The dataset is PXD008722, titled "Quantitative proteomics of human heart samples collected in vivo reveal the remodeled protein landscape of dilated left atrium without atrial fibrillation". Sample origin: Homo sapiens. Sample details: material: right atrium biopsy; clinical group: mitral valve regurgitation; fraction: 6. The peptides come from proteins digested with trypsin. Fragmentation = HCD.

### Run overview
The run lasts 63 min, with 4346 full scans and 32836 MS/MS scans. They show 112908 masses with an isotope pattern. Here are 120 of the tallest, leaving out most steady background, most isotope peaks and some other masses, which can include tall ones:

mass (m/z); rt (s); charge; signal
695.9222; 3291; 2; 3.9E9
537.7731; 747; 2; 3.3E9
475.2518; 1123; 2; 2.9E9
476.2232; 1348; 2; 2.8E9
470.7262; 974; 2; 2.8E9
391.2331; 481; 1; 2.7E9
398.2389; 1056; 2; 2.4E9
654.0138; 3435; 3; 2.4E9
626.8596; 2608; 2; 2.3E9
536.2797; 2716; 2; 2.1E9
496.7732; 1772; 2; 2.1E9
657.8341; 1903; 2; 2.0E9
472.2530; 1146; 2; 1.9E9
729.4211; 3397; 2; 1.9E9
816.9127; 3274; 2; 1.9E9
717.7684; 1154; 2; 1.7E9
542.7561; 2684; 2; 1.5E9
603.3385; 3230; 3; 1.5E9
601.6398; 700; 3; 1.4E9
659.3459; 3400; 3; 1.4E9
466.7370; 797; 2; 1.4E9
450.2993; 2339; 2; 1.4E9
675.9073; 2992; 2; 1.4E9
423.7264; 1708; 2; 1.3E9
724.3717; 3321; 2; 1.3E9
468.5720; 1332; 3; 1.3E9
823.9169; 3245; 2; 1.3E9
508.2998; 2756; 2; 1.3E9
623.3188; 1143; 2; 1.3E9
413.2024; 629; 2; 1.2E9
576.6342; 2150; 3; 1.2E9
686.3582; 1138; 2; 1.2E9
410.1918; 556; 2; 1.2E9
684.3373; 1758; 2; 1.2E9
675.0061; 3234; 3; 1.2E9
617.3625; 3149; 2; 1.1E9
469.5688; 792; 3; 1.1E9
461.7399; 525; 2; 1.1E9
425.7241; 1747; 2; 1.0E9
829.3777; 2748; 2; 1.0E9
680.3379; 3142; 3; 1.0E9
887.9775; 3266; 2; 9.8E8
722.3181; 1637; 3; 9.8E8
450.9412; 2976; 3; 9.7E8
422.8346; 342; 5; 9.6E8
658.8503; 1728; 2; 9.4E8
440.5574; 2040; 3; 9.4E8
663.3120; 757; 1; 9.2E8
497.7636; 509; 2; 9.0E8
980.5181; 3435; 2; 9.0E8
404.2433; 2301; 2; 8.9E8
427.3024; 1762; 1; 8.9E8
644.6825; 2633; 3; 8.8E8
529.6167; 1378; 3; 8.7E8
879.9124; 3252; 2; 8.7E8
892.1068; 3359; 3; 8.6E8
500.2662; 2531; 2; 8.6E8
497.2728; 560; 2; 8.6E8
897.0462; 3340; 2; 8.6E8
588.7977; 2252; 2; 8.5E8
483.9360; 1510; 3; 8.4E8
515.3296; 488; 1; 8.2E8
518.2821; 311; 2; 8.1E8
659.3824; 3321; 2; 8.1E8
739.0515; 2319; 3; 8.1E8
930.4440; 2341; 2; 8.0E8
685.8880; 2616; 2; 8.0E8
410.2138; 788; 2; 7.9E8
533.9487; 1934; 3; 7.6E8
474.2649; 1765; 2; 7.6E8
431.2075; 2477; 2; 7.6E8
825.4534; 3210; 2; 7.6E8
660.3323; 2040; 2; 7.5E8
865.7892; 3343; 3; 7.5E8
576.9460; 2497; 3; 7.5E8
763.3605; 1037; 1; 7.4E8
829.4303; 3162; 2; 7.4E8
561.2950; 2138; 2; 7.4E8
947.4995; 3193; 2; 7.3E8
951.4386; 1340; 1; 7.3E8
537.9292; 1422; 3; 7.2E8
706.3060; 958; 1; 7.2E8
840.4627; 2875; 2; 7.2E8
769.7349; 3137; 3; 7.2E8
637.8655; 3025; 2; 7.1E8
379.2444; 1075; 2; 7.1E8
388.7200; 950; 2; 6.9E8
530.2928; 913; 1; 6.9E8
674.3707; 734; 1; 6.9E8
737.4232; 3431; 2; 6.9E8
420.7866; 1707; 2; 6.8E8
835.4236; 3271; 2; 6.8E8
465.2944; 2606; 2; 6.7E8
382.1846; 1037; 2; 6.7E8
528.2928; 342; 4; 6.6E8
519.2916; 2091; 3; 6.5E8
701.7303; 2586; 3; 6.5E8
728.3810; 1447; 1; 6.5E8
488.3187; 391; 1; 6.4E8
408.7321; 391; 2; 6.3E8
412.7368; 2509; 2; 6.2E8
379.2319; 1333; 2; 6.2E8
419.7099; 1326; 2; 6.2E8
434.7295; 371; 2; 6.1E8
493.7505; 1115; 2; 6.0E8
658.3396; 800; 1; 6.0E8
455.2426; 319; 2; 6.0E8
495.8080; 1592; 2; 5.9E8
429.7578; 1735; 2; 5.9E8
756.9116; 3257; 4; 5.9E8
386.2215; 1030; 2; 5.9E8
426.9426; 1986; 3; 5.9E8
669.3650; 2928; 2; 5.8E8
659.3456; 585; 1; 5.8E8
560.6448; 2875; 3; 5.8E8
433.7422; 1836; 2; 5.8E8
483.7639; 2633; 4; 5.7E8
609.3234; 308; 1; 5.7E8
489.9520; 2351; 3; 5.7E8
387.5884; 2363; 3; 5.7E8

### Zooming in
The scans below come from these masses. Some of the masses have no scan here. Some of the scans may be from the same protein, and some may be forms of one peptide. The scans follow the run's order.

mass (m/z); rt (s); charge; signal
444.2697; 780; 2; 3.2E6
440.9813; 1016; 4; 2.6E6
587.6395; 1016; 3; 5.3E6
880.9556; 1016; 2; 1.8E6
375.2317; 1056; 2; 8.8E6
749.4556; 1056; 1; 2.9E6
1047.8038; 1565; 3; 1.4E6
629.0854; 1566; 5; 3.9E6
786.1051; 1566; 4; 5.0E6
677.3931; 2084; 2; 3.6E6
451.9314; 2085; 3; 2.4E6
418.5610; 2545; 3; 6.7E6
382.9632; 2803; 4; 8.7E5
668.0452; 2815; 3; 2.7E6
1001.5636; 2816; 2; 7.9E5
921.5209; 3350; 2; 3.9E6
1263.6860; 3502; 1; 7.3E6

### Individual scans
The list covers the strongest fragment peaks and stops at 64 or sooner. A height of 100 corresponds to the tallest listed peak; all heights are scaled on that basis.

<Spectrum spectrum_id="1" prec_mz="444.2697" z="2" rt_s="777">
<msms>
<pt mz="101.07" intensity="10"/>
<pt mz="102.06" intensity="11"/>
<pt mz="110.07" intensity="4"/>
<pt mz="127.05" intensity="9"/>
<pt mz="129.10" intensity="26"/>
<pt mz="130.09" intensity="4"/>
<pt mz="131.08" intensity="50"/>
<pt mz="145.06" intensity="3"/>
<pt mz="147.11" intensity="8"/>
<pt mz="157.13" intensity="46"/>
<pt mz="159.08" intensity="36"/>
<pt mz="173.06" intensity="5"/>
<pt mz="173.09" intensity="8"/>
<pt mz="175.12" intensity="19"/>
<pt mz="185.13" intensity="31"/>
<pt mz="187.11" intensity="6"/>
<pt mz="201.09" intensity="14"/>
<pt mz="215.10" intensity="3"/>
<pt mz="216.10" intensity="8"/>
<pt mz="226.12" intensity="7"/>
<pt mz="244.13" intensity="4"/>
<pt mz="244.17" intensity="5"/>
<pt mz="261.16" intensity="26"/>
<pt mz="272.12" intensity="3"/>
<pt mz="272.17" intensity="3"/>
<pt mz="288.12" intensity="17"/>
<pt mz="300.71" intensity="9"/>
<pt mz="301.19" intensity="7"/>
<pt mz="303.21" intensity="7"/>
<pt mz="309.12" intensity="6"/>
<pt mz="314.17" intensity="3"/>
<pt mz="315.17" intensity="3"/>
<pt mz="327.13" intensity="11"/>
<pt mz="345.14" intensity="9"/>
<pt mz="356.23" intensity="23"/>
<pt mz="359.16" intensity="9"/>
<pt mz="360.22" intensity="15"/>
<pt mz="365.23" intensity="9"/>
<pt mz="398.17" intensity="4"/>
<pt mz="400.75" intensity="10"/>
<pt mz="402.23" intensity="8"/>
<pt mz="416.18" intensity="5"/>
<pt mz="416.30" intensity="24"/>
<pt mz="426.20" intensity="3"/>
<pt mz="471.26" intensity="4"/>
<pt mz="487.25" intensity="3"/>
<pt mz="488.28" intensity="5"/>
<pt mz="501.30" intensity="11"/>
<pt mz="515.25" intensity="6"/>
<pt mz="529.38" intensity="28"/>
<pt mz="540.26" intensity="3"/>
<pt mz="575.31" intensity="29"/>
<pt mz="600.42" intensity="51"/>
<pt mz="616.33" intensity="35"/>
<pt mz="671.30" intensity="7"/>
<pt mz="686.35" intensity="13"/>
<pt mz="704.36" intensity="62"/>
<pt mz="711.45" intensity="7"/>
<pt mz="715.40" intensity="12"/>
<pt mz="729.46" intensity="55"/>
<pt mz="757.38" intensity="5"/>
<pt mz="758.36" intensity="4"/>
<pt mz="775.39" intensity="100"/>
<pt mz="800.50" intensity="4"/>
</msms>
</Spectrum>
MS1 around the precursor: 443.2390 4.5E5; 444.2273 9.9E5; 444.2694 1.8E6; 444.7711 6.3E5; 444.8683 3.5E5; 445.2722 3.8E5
Peptide candidates:
* SAEAILKR 0.99
Ions assigned: 729.46 y6; 600.42 y5; 131.08 a2; 159.08 b2; 529.38 y4; 416.30 y3; 356.23 y6-18^2; 175.12 y1; 288.12 b3; 102.06 imm. E; 400.75 y7^2; 359.16 b4; 300.71 y5^2; 365.23 y6^2; 303.21 y2; 711.45 y6-18; 800.50 y7; 314.17 internal EAI; 272.12 internal AEA

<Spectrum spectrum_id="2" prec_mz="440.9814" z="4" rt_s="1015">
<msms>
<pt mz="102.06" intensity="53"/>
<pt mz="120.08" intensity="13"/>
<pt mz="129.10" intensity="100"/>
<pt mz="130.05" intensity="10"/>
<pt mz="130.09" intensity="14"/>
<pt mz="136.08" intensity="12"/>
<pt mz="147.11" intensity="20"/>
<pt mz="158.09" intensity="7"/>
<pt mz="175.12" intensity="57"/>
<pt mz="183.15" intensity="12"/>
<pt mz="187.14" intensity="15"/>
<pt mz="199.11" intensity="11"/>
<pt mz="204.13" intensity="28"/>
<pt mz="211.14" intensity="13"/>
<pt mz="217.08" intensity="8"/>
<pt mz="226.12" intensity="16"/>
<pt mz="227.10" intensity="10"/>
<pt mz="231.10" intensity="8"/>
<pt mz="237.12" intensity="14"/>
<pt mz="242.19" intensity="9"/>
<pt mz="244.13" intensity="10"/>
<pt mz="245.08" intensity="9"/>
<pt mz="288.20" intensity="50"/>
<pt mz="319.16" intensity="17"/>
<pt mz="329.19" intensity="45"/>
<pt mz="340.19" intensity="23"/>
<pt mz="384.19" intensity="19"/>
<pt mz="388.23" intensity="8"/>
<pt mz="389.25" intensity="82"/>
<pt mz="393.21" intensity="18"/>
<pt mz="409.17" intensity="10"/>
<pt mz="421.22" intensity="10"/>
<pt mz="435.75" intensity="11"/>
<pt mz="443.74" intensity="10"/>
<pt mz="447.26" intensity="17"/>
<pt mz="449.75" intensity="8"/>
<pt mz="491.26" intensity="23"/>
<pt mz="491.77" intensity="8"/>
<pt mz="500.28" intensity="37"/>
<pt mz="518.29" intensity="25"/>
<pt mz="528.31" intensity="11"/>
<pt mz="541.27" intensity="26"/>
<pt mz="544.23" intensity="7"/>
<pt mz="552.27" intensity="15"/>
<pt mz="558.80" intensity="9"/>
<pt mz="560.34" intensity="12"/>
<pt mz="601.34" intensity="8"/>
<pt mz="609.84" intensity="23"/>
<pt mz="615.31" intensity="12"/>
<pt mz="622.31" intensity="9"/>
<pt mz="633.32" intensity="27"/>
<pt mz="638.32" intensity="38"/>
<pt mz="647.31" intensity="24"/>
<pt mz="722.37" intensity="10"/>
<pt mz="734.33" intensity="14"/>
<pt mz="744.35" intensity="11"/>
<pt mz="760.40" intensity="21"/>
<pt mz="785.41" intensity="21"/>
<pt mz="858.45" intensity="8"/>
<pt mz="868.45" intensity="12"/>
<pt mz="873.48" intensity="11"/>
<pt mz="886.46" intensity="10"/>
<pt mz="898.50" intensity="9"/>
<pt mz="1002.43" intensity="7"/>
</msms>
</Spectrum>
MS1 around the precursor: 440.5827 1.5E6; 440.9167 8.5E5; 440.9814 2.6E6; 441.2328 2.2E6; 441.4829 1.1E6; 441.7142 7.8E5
Peptide candidates:
* IKDKQGDITEDETIR 0.98
Ions assigned: 389.25 y3; 175.12 y1; 102.06 imm. E; 288.20 y2; 500.28 b9^2; 633.32 y5; 518.29 y4; 340.19 b3-17; 785.41 b7; 393.21 b7^2; 615.31 y5-18; 744.35 y6-18; 622.31 b11^2; 242.19 b2; 898.50 b8; 491.77 b9-17^2; 449.75 b8^2; 158.09 y1-17

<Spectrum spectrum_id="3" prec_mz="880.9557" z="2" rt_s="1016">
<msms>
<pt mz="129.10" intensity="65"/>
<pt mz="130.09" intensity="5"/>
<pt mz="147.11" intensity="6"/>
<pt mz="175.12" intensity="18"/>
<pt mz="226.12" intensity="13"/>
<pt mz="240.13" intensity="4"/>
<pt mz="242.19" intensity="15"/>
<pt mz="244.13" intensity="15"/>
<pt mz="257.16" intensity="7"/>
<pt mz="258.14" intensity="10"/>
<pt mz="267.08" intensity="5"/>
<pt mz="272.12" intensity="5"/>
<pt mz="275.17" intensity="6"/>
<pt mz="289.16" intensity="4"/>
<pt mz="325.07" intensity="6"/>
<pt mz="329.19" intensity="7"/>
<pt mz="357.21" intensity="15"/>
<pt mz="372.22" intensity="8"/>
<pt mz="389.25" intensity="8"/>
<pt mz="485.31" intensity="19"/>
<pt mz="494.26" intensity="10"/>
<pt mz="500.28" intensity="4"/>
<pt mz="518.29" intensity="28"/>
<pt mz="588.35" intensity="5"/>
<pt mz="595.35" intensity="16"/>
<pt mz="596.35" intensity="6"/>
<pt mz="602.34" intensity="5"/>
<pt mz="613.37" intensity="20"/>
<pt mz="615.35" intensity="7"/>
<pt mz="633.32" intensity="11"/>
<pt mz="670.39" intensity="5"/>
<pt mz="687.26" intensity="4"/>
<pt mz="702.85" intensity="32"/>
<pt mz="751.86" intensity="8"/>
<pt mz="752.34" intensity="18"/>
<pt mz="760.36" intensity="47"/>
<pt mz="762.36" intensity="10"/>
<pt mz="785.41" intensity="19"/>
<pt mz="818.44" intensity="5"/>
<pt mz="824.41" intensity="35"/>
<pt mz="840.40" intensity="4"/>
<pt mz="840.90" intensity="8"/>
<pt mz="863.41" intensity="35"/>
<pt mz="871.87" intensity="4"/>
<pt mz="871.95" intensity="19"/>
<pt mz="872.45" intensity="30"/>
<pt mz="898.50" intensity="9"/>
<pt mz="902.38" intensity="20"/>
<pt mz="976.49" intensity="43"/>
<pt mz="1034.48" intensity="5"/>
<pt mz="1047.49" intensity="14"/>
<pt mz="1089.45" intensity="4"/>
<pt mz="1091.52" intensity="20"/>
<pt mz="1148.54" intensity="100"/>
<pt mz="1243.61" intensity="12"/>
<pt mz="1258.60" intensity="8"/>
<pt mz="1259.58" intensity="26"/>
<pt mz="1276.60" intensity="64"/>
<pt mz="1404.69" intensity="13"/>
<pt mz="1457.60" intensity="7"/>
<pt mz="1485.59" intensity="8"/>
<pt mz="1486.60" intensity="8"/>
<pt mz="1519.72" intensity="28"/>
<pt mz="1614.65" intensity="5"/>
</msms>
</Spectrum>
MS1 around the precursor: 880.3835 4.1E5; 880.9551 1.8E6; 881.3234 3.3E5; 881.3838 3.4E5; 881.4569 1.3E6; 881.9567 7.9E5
The same neutral mass as scan 2, in a different charge state and at about the same time. Shared peaks include that scan's b2, b7, b8, y1, y3, y4 and y5.
Peptide candidates:
* IKDKQGDITEDETIR 0.99
Ions assigned: 1148.54 y10; 1276.60 y11; 760.36 y13^2; 976.49 y8; 824.41 y14^2; 863.41 y7; 702.85 y12^2; 872.45 precursor-17^2; 1519.72 y13; 518.29 y4; 1259.58 y11-17; 1091.52 y9; 613.37 b5; 871.95 precursor-18^2; 485.31 b4; 785.41 b7; 175.12 y1; 595.35 b5-18; 357.21 b3; 244.13 internal KD; 242.19 b2; 1404.69 y12; 1243.61 b11; 633.32 y5; 762.36 y6; 898.50 b8; 1258.60 y11-18; 372.22 y3-17; 389.25 y3; 257.16 internal KQ; 596.35 b5-17; 670.39 b6; 500.28 y4-18

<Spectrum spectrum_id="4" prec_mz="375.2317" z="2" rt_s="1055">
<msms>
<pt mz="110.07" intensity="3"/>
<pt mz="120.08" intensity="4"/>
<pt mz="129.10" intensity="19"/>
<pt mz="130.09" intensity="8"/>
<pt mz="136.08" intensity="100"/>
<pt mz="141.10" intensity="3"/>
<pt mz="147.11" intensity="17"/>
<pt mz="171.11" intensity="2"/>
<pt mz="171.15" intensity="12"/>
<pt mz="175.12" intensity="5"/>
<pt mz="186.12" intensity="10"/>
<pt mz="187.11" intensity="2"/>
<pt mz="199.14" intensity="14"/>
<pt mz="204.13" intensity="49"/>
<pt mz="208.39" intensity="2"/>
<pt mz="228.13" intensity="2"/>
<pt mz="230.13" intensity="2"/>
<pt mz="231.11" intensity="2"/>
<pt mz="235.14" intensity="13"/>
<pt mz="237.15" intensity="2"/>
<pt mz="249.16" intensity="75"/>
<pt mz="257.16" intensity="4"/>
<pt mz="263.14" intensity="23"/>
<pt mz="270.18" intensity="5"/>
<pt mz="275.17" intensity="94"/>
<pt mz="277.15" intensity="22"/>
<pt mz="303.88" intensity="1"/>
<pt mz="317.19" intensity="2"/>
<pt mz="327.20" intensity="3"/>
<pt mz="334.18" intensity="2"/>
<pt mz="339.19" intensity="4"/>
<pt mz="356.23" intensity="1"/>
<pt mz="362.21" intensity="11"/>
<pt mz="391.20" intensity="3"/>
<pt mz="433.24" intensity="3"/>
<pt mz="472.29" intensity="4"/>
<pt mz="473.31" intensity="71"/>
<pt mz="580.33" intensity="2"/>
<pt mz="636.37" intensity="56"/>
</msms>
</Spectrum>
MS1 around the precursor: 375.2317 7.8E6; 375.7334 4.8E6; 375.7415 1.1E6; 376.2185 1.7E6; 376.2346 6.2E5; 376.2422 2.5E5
Peptide candidates:
* IYVVAGK 0.95
Ions assigned: 136.08 imm. Y; 275.17 y3; 249.16 a2; 473.31 y5; 636.37 y6; 204.13 y2; 263.14 internal YV; 277.15 b2; 129.10 y1-18; 147.11 y1; 199.14 internal VV; 235.14 internal YV-28; 171.15 internal VV-28; 362.21 internal YVV; 186.12 y2-18; 130.09 y1-17; 270.18 internal VVA; 257.16 y3-18; 327.20 internal VVAG; 433.24 internal YVVA; 228.13 internal VAG; 187.11 y2-17; 171.11 internal VA; 356.23 y4-18

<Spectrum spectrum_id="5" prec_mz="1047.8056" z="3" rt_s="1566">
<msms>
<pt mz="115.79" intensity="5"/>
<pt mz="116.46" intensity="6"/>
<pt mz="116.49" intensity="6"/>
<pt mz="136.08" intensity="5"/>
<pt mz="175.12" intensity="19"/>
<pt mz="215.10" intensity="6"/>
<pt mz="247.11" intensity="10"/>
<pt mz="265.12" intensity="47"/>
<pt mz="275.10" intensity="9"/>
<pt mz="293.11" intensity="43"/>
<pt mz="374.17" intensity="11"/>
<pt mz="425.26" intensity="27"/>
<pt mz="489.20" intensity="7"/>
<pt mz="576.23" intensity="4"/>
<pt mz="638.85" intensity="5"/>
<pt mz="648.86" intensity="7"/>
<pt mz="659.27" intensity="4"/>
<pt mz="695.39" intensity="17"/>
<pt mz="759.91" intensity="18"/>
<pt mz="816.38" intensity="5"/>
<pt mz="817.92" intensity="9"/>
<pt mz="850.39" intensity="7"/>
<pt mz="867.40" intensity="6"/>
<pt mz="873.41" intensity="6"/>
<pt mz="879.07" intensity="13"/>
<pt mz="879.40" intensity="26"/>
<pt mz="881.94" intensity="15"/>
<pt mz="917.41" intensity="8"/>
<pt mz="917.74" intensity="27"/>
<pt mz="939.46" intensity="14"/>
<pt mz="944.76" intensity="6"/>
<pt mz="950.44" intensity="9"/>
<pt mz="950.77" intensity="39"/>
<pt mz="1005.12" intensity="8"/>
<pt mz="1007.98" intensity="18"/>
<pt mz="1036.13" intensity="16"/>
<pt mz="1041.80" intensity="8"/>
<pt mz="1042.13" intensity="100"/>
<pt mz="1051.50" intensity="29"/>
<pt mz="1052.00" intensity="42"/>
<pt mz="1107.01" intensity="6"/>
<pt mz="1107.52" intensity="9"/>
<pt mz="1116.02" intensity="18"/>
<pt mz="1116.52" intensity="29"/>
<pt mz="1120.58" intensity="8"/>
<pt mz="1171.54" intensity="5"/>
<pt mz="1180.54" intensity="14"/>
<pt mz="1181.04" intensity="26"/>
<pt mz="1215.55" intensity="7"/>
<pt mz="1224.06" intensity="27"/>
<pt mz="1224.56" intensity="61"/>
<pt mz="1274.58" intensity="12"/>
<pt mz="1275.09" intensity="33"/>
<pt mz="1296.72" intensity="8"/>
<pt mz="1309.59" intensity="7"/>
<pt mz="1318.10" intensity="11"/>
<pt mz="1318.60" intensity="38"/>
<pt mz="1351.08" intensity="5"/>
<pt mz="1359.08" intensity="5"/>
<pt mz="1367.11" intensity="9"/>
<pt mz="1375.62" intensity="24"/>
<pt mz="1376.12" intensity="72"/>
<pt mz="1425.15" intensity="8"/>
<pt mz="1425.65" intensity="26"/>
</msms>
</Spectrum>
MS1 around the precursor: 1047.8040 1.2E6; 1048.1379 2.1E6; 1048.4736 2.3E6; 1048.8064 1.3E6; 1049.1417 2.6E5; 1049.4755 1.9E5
Peptide candidates:
* EYVN(deam)STSEESHDEDEIRPVQQQDLHR 0.98
Ions assigned: 1042.13 precursor-17^3; 1376.12 y23^2 13C; 1224.56 y20^2 13C; 265.12 a2; 293.11 b2; 1052.00 y17^2 13C; 1275.09 y21^2 13C; 1116.52 y18^2 13C; 1051.50 y17^2; 1224.06 y20^2; 425.26 y3; 1181.04 y19^2 13C; 1375.62 y23^2; 175.12 y1; 759.91 y12^2; 1007.98 y16^2; 1116.02 y18^2; 695.39 y11^2; 881.94 y14^2; 939.46 y15^2; 1180.54 y19^2; 1274.58 y21^2; 374.17 b3-18; 1318.10 y22^2; 1107.52 y18-17^2; 275.10 b2-18; 1367.11 y23-17^2; 950.44 y24^3; 1120.58 y9; 917.41 y23^3; 1041.80 precursor-18^3; 1425.15 y24^2; 1215.55 y20-17^2; 489.20 b4-18; 1309.59 y22-17^2; 215.10 internal VN(deam); 1107.01 y18-18^2; 136.08 imm. Y; 638.85 y10^2; 1359.08 b23^2; 1171.54 y19-18^2; 576.23 b5-18

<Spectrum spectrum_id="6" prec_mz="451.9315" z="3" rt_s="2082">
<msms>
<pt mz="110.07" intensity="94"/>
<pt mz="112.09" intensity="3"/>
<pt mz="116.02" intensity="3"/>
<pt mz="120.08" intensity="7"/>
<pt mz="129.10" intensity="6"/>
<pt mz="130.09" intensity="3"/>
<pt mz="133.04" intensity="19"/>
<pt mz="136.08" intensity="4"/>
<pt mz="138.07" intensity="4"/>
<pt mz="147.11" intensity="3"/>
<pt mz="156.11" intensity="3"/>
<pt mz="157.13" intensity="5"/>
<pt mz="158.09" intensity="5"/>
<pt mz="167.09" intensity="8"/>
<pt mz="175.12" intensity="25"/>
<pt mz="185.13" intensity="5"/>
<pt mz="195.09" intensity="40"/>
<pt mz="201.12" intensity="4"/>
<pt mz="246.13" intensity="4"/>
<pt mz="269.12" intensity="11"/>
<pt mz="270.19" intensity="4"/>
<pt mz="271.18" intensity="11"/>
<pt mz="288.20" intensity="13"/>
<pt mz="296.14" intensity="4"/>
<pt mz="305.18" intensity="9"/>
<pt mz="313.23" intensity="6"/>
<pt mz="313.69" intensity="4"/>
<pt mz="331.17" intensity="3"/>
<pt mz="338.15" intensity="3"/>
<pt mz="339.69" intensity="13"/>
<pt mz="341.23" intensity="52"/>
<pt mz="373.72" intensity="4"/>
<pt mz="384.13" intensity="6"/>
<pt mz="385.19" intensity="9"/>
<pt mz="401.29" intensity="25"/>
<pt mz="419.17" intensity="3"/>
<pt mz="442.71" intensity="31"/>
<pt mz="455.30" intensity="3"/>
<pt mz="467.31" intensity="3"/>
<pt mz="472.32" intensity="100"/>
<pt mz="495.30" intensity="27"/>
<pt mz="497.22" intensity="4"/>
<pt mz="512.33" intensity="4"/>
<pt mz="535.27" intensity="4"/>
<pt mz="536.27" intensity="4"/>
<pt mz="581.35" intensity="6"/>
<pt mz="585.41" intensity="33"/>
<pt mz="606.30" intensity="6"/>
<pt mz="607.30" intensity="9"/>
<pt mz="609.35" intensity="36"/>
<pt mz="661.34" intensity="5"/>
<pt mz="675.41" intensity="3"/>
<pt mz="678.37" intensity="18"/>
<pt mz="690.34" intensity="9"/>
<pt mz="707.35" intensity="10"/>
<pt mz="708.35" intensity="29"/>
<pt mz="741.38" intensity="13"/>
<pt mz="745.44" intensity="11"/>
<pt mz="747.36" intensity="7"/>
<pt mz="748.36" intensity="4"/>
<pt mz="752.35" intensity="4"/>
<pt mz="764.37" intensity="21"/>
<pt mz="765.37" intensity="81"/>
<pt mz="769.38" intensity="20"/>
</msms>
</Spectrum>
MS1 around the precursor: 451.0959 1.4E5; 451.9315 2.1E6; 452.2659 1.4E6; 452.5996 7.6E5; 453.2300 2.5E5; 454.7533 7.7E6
Peptide candidates:
* RLAPGNC(cam)LAILR 0.99
Ions assigned: 472.32 y4; 341.23 b3; 609.35 b6; 585.41 y5; 495.30 b5; 401.29 y3; 175.12 y1; 769.38 b7; 133.04 imm. C(cam); 288.20 y2; 741.38 a7; 269.12 internal PGN; 745.44 y6; 271.18 y2-17; 385.19 b7^2; 305.18 b6^2; 313.23 a3; 581.35 a6; 157.13 internal LA-28; 185.13 internal LA; 158.09 y1-17; 270.19 b2; 752.35 b7-17; 467.31 a5; 112.09 imm. R-17; 455.30 y4-17

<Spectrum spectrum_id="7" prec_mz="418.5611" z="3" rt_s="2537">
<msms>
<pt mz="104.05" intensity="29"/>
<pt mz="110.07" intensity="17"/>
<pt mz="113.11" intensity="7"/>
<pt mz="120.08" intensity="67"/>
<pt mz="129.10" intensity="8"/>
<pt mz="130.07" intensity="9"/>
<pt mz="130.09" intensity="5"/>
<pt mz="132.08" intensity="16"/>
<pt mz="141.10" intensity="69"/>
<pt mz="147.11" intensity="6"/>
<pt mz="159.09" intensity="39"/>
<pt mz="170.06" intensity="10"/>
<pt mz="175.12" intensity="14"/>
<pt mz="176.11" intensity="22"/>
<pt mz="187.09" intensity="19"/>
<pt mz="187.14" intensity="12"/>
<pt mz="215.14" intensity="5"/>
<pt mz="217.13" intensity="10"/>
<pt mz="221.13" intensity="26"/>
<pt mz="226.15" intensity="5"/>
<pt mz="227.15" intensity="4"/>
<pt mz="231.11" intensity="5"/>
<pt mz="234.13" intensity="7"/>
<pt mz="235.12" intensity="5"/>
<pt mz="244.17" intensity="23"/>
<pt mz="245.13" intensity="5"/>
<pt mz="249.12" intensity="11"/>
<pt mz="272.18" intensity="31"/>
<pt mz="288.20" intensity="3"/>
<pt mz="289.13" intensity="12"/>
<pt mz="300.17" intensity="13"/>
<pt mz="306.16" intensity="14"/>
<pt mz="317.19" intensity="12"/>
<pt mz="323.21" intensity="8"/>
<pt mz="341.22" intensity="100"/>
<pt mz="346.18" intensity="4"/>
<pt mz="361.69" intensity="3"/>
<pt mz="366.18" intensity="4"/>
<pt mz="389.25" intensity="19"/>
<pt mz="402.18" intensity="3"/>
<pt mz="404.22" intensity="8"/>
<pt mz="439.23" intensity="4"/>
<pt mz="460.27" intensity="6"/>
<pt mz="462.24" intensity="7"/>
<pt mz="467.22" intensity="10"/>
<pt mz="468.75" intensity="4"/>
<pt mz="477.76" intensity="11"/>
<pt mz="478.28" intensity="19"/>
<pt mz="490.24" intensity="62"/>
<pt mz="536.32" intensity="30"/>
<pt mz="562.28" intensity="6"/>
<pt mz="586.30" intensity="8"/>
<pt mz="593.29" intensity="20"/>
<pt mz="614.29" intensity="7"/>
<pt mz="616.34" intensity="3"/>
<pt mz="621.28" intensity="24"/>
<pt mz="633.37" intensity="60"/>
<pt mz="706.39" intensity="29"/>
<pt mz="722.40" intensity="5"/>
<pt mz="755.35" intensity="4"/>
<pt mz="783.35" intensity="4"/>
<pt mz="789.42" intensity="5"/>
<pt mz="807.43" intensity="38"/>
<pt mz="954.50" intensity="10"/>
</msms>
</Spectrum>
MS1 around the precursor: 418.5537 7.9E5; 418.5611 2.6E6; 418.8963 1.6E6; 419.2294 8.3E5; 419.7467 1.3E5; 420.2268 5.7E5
Peptide candidates:
* LWFTLDHPPK 0.98
Ions assigned: 341.22 y3; 120.08 imm. F; 159.09 imm. W; 807.43 y7; 272.18 a2; 706.39 y6; 221.13 internal FT-28; 244.17 y2; 478.28 y4; 110.07 imm. H; 300.17 b2; 187.14 internal TL-28; 249.12 internal FT; 477.76 y8^2; 467.22 internal TLDH; 954.50 y8; 323.21 y3-18; 404.22 y7^2; 129.10 y1-18; 562.28 y9-17^2; 460.27 y4-18; 147.11 y1; 235.12 internal HP; 789.42 y7-18; 215.14 internal TL; 130.09 y1-17; 231.11 internal FT-18; 226.15 y2-18; 366.18 internal LDH; 468.75 y8-18^2

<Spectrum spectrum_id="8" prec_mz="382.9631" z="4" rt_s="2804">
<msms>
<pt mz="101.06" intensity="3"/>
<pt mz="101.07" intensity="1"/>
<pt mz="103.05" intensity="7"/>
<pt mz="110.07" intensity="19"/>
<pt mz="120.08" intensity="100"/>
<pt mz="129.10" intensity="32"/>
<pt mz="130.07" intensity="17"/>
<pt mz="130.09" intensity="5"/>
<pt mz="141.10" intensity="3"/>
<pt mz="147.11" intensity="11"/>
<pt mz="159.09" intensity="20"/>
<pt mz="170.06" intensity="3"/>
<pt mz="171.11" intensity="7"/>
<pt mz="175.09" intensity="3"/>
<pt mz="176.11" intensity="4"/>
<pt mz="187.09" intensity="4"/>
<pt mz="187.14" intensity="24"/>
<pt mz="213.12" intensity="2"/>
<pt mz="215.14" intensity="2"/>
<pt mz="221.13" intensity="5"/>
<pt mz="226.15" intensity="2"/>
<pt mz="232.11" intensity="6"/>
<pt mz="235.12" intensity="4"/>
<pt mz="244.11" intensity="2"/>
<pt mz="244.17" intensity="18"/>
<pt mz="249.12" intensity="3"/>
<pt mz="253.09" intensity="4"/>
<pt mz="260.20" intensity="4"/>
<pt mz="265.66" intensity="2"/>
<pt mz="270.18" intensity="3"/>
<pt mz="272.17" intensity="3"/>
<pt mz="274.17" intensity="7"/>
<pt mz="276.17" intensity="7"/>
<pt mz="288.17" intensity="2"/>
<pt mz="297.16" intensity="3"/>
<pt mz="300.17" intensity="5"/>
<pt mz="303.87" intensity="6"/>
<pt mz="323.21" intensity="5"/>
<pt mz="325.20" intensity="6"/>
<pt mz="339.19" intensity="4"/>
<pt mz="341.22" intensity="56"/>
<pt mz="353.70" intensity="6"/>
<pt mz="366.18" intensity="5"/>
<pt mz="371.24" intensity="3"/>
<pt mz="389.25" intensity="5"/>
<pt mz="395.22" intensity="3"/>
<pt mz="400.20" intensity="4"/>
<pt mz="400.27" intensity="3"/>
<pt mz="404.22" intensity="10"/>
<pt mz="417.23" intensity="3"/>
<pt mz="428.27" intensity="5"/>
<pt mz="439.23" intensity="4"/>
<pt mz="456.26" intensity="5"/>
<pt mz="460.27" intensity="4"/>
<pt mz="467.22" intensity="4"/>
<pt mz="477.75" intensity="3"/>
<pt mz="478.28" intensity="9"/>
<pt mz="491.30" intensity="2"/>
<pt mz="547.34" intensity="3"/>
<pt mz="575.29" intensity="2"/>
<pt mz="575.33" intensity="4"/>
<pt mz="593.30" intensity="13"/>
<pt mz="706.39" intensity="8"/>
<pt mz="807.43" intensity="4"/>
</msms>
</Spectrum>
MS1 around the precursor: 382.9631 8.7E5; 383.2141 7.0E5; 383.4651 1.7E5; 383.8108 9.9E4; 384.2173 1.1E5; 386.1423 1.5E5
Compared with scan 7, the neutral mass is about 275.16 Da heavier. Shared peaks include scan 7's y1, y2, y3, y4, y6, y7, y7^2 and y8^2. Moved by the same mass: scan 7's b2 to 575.33 (b4 here).
Peptide candidates:
* FKLWFTLDHPPK 0.99
Ions assigned: 120.08 imm. F; 341.22 y3; 129.10 y1-18; 187.14 internal TL-28; 159.09 imm. W; 110.07 imm. H; 244.17 y2; 593.30 y5; 147.11 y1; 404.22 y7^2; 478.28 y4; 706.39 y6; 276.17 b2; 171.11 y3^2; 353.70 y6^2; 389.25 b3; 130.09 y1-17; 221.13 internal FT-28; 428.27 internal KLW; 366.18 internal LDH; 300.17 internal LW; 323.21 y3-18; 807.43 y7; 575.33 b4; 253.09 internal DH; 460.27 y4-18; 467.22 internal TLDH; 235.12 internal HP; 297.16 y5^2; 371.24 b3-18; 547.34 a4; 249.12 internal FT; 272.17 internal LW-28; 477.75 y8^2; 395.22 y7-18^2; 288.17 b4^2; 575.29 y5-18; 226.15 y2-18; 215.14 internal TL

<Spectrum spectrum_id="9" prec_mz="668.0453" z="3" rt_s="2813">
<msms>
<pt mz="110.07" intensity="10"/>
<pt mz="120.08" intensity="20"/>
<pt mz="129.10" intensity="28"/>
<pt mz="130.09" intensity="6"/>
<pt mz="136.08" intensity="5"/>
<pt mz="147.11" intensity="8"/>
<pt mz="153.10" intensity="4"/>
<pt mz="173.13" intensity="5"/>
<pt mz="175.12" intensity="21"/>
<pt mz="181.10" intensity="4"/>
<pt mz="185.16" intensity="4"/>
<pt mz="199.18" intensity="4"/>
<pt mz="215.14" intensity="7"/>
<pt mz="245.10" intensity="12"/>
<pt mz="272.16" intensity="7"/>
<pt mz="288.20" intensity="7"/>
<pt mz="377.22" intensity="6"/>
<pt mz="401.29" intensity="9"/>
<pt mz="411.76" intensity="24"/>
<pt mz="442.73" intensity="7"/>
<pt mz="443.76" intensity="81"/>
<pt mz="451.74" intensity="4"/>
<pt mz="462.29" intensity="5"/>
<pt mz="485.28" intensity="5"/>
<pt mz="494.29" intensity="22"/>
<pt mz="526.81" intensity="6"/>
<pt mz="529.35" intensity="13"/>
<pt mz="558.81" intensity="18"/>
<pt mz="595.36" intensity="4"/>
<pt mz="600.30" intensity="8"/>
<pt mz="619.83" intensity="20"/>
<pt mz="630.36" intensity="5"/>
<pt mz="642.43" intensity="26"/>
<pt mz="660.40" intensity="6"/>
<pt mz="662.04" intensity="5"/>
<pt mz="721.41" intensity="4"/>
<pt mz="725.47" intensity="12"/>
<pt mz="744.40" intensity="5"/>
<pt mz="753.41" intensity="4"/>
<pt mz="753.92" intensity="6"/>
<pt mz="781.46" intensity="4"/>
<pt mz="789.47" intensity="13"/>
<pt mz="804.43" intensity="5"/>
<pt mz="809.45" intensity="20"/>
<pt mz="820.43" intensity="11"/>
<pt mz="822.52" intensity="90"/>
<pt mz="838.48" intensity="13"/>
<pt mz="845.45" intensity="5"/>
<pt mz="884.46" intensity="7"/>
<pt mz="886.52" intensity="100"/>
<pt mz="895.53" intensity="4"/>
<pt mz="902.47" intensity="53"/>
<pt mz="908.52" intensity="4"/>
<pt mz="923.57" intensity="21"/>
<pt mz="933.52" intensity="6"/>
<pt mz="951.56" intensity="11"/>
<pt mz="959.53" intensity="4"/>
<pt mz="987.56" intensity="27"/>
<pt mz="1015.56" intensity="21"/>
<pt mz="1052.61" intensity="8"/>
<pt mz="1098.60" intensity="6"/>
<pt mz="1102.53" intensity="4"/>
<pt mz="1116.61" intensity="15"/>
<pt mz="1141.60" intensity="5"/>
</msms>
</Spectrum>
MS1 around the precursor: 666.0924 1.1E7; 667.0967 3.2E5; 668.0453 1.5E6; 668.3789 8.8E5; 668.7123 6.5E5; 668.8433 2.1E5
Peptide candidates:
* KLGM(ox)IAGGTGITPM(ox)LQLIR 0.99
Ions assigned: 886.52 y7; 822.52 y7-64; 443.76 y7^2; 902.47 b10; 987.56 y8; 642.43 y5; 411.76 y7-64^2; 494.29 y8^2; 175.12 y1; 1015.56 b11; 923.57 y8-64; 558.81 b12^2; 1116.61 b12; 838.48 b10-64; 789.47 y6; 529.35 y4; 245.10 internal PM(ox); 725.47 y6-64; 951.56 b11-64; 401.29 y3; 1052.61 b12-64; 884.46 b10-18; 215.14 internal IT; 272.16 internal TGI; 442.73 b10-18^2; 288.20 y2; 1098.60 b12-18; 630.36 b6; 662.04 precursor-18^3; 845.45 b9; 744.40 b8; 462.29 y8-64^2; 485.28 y8-18^2; 451.74 b10^2; 781.46 b9-64

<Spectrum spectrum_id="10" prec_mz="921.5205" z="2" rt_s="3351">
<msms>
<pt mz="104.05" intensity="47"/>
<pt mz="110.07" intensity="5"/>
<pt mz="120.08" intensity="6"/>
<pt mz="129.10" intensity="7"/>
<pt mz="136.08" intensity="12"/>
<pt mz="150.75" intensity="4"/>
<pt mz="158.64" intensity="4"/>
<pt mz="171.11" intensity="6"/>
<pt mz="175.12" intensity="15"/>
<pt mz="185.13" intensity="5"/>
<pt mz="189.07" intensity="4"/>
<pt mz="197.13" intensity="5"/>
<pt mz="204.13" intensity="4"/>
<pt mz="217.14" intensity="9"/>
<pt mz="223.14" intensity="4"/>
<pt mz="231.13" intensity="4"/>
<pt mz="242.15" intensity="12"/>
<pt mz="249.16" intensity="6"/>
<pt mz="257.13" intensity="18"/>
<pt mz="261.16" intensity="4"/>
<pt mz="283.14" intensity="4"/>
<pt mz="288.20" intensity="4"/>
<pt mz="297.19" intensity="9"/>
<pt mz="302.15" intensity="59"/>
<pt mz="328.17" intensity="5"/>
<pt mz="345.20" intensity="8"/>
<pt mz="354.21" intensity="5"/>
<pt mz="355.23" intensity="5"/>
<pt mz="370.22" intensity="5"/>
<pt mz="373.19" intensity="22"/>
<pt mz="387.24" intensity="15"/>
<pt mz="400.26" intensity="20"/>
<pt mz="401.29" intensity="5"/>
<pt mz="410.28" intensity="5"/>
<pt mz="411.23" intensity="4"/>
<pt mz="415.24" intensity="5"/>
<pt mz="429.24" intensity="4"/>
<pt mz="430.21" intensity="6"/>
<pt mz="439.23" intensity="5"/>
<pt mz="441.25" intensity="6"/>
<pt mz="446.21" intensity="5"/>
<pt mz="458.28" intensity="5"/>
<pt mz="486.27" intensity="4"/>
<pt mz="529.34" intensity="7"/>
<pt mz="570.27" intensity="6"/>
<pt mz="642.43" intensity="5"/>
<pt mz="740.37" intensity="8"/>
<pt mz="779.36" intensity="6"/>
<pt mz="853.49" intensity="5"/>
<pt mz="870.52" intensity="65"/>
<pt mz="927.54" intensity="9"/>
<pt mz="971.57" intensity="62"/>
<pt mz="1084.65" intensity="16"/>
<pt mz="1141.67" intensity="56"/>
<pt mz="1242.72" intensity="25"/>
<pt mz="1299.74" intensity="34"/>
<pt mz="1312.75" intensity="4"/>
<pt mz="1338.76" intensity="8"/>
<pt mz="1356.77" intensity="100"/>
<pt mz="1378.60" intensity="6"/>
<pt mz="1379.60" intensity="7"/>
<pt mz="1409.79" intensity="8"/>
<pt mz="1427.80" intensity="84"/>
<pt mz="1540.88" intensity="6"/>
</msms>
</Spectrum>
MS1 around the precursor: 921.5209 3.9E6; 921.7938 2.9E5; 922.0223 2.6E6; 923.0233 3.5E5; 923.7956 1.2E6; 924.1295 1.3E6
Compared with scan 9, this peptide measures about 160.09 Da lighter. Recurring here: scan 9's y1, y2, y3, y4 and y5.
Peptide candidates:
* LGMIAGGTGITPMLQLIR 0.99
Ions assigned: 1356.77 y13; 1427.80 y14; 870.52 y7; 971.57 y8; 302.15 b3; 1141.67 y10; 104.05 imm. M; 1299.74 y12; 1242.72 y11; 373.19 internal MLQ; 1084.65 y9; 387.24 a4; 175.12 y1; 242.15 internal LQ; 1338.76 y13-18; 740.37 b9-18; 1409.79 y14-18; 529.34 y4; 171.11 b2; 1540.88 y15; 458.28 a5; 401.29 y3; 415.24 b4; 853.49 y7-17; 185.13 internal IA; 642.43 y5; 355.23 internal LQL; 189.07 internal GM; 288.20 y2; 486.27 b5

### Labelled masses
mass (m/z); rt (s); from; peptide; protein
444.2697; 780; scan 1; SAEAILKR; ANKFY1
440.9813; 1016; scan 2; IKDKQGDITEDETIR; VPS36
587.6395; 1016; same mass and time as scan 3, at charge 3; IKDKQGDITEDETIR; VPS36
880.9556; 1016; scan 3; IKDKQGDITEDETIR; VPS36
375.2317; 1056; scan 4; IYVVAGK; KLHL41
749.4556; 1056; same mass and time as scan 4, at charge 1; IYVVAGK; KLHL41
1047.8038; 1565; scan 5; EYVN(deam)STSEESHDEDEIRPVQQQDLHR; ATAD1
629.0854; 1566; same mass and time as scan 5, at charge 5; EYVN(deam)STSEESHDEDEIRPVQQQDLHR; ATAD1
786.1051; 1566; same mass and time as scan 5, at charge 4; EYVN(deam)STSEESHDEDEIRPVQQQDLHR; ATAD1
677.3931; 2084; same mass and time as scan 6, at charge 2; RLAPGNC(cam)LAILR; KLHL41
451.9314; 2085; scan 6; RLAPGNC(cam)LAILR; KLHL41
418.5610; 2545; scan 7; LWFTLDHPPK; CYB5R1
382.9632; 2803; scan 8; FKLWFTLDHPPK; CYB5R1
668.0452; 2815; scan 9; KLGM(ox)IAGGTGITPM(ox)LQLIR; CYB5R1
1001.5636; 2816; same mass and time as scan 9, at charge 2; KLGM(ox)IAGGTGITPM(ox)LQLIR; CYB5R1
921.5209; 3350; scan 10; LGMIAGGTGITPMLQLIR; CYB5R1 (or a close relative)
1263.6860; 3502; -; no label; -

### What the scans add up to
- Scans 4 and 6: 2 peptides of Kelch-like protein 41 (KLHL41, O60662). These scans cover residues 129-140 and 400-406 of its 606 residues.
- Scans 7, 8, 9 and 10: 4 peptides of NADH-cytochrome b5 reductase 1 (CYB5R1, Q9UHQ9). These scans cover residues 178-196 and 237-248 of its 305 residues. 1 of the peptides could also come from a close relative.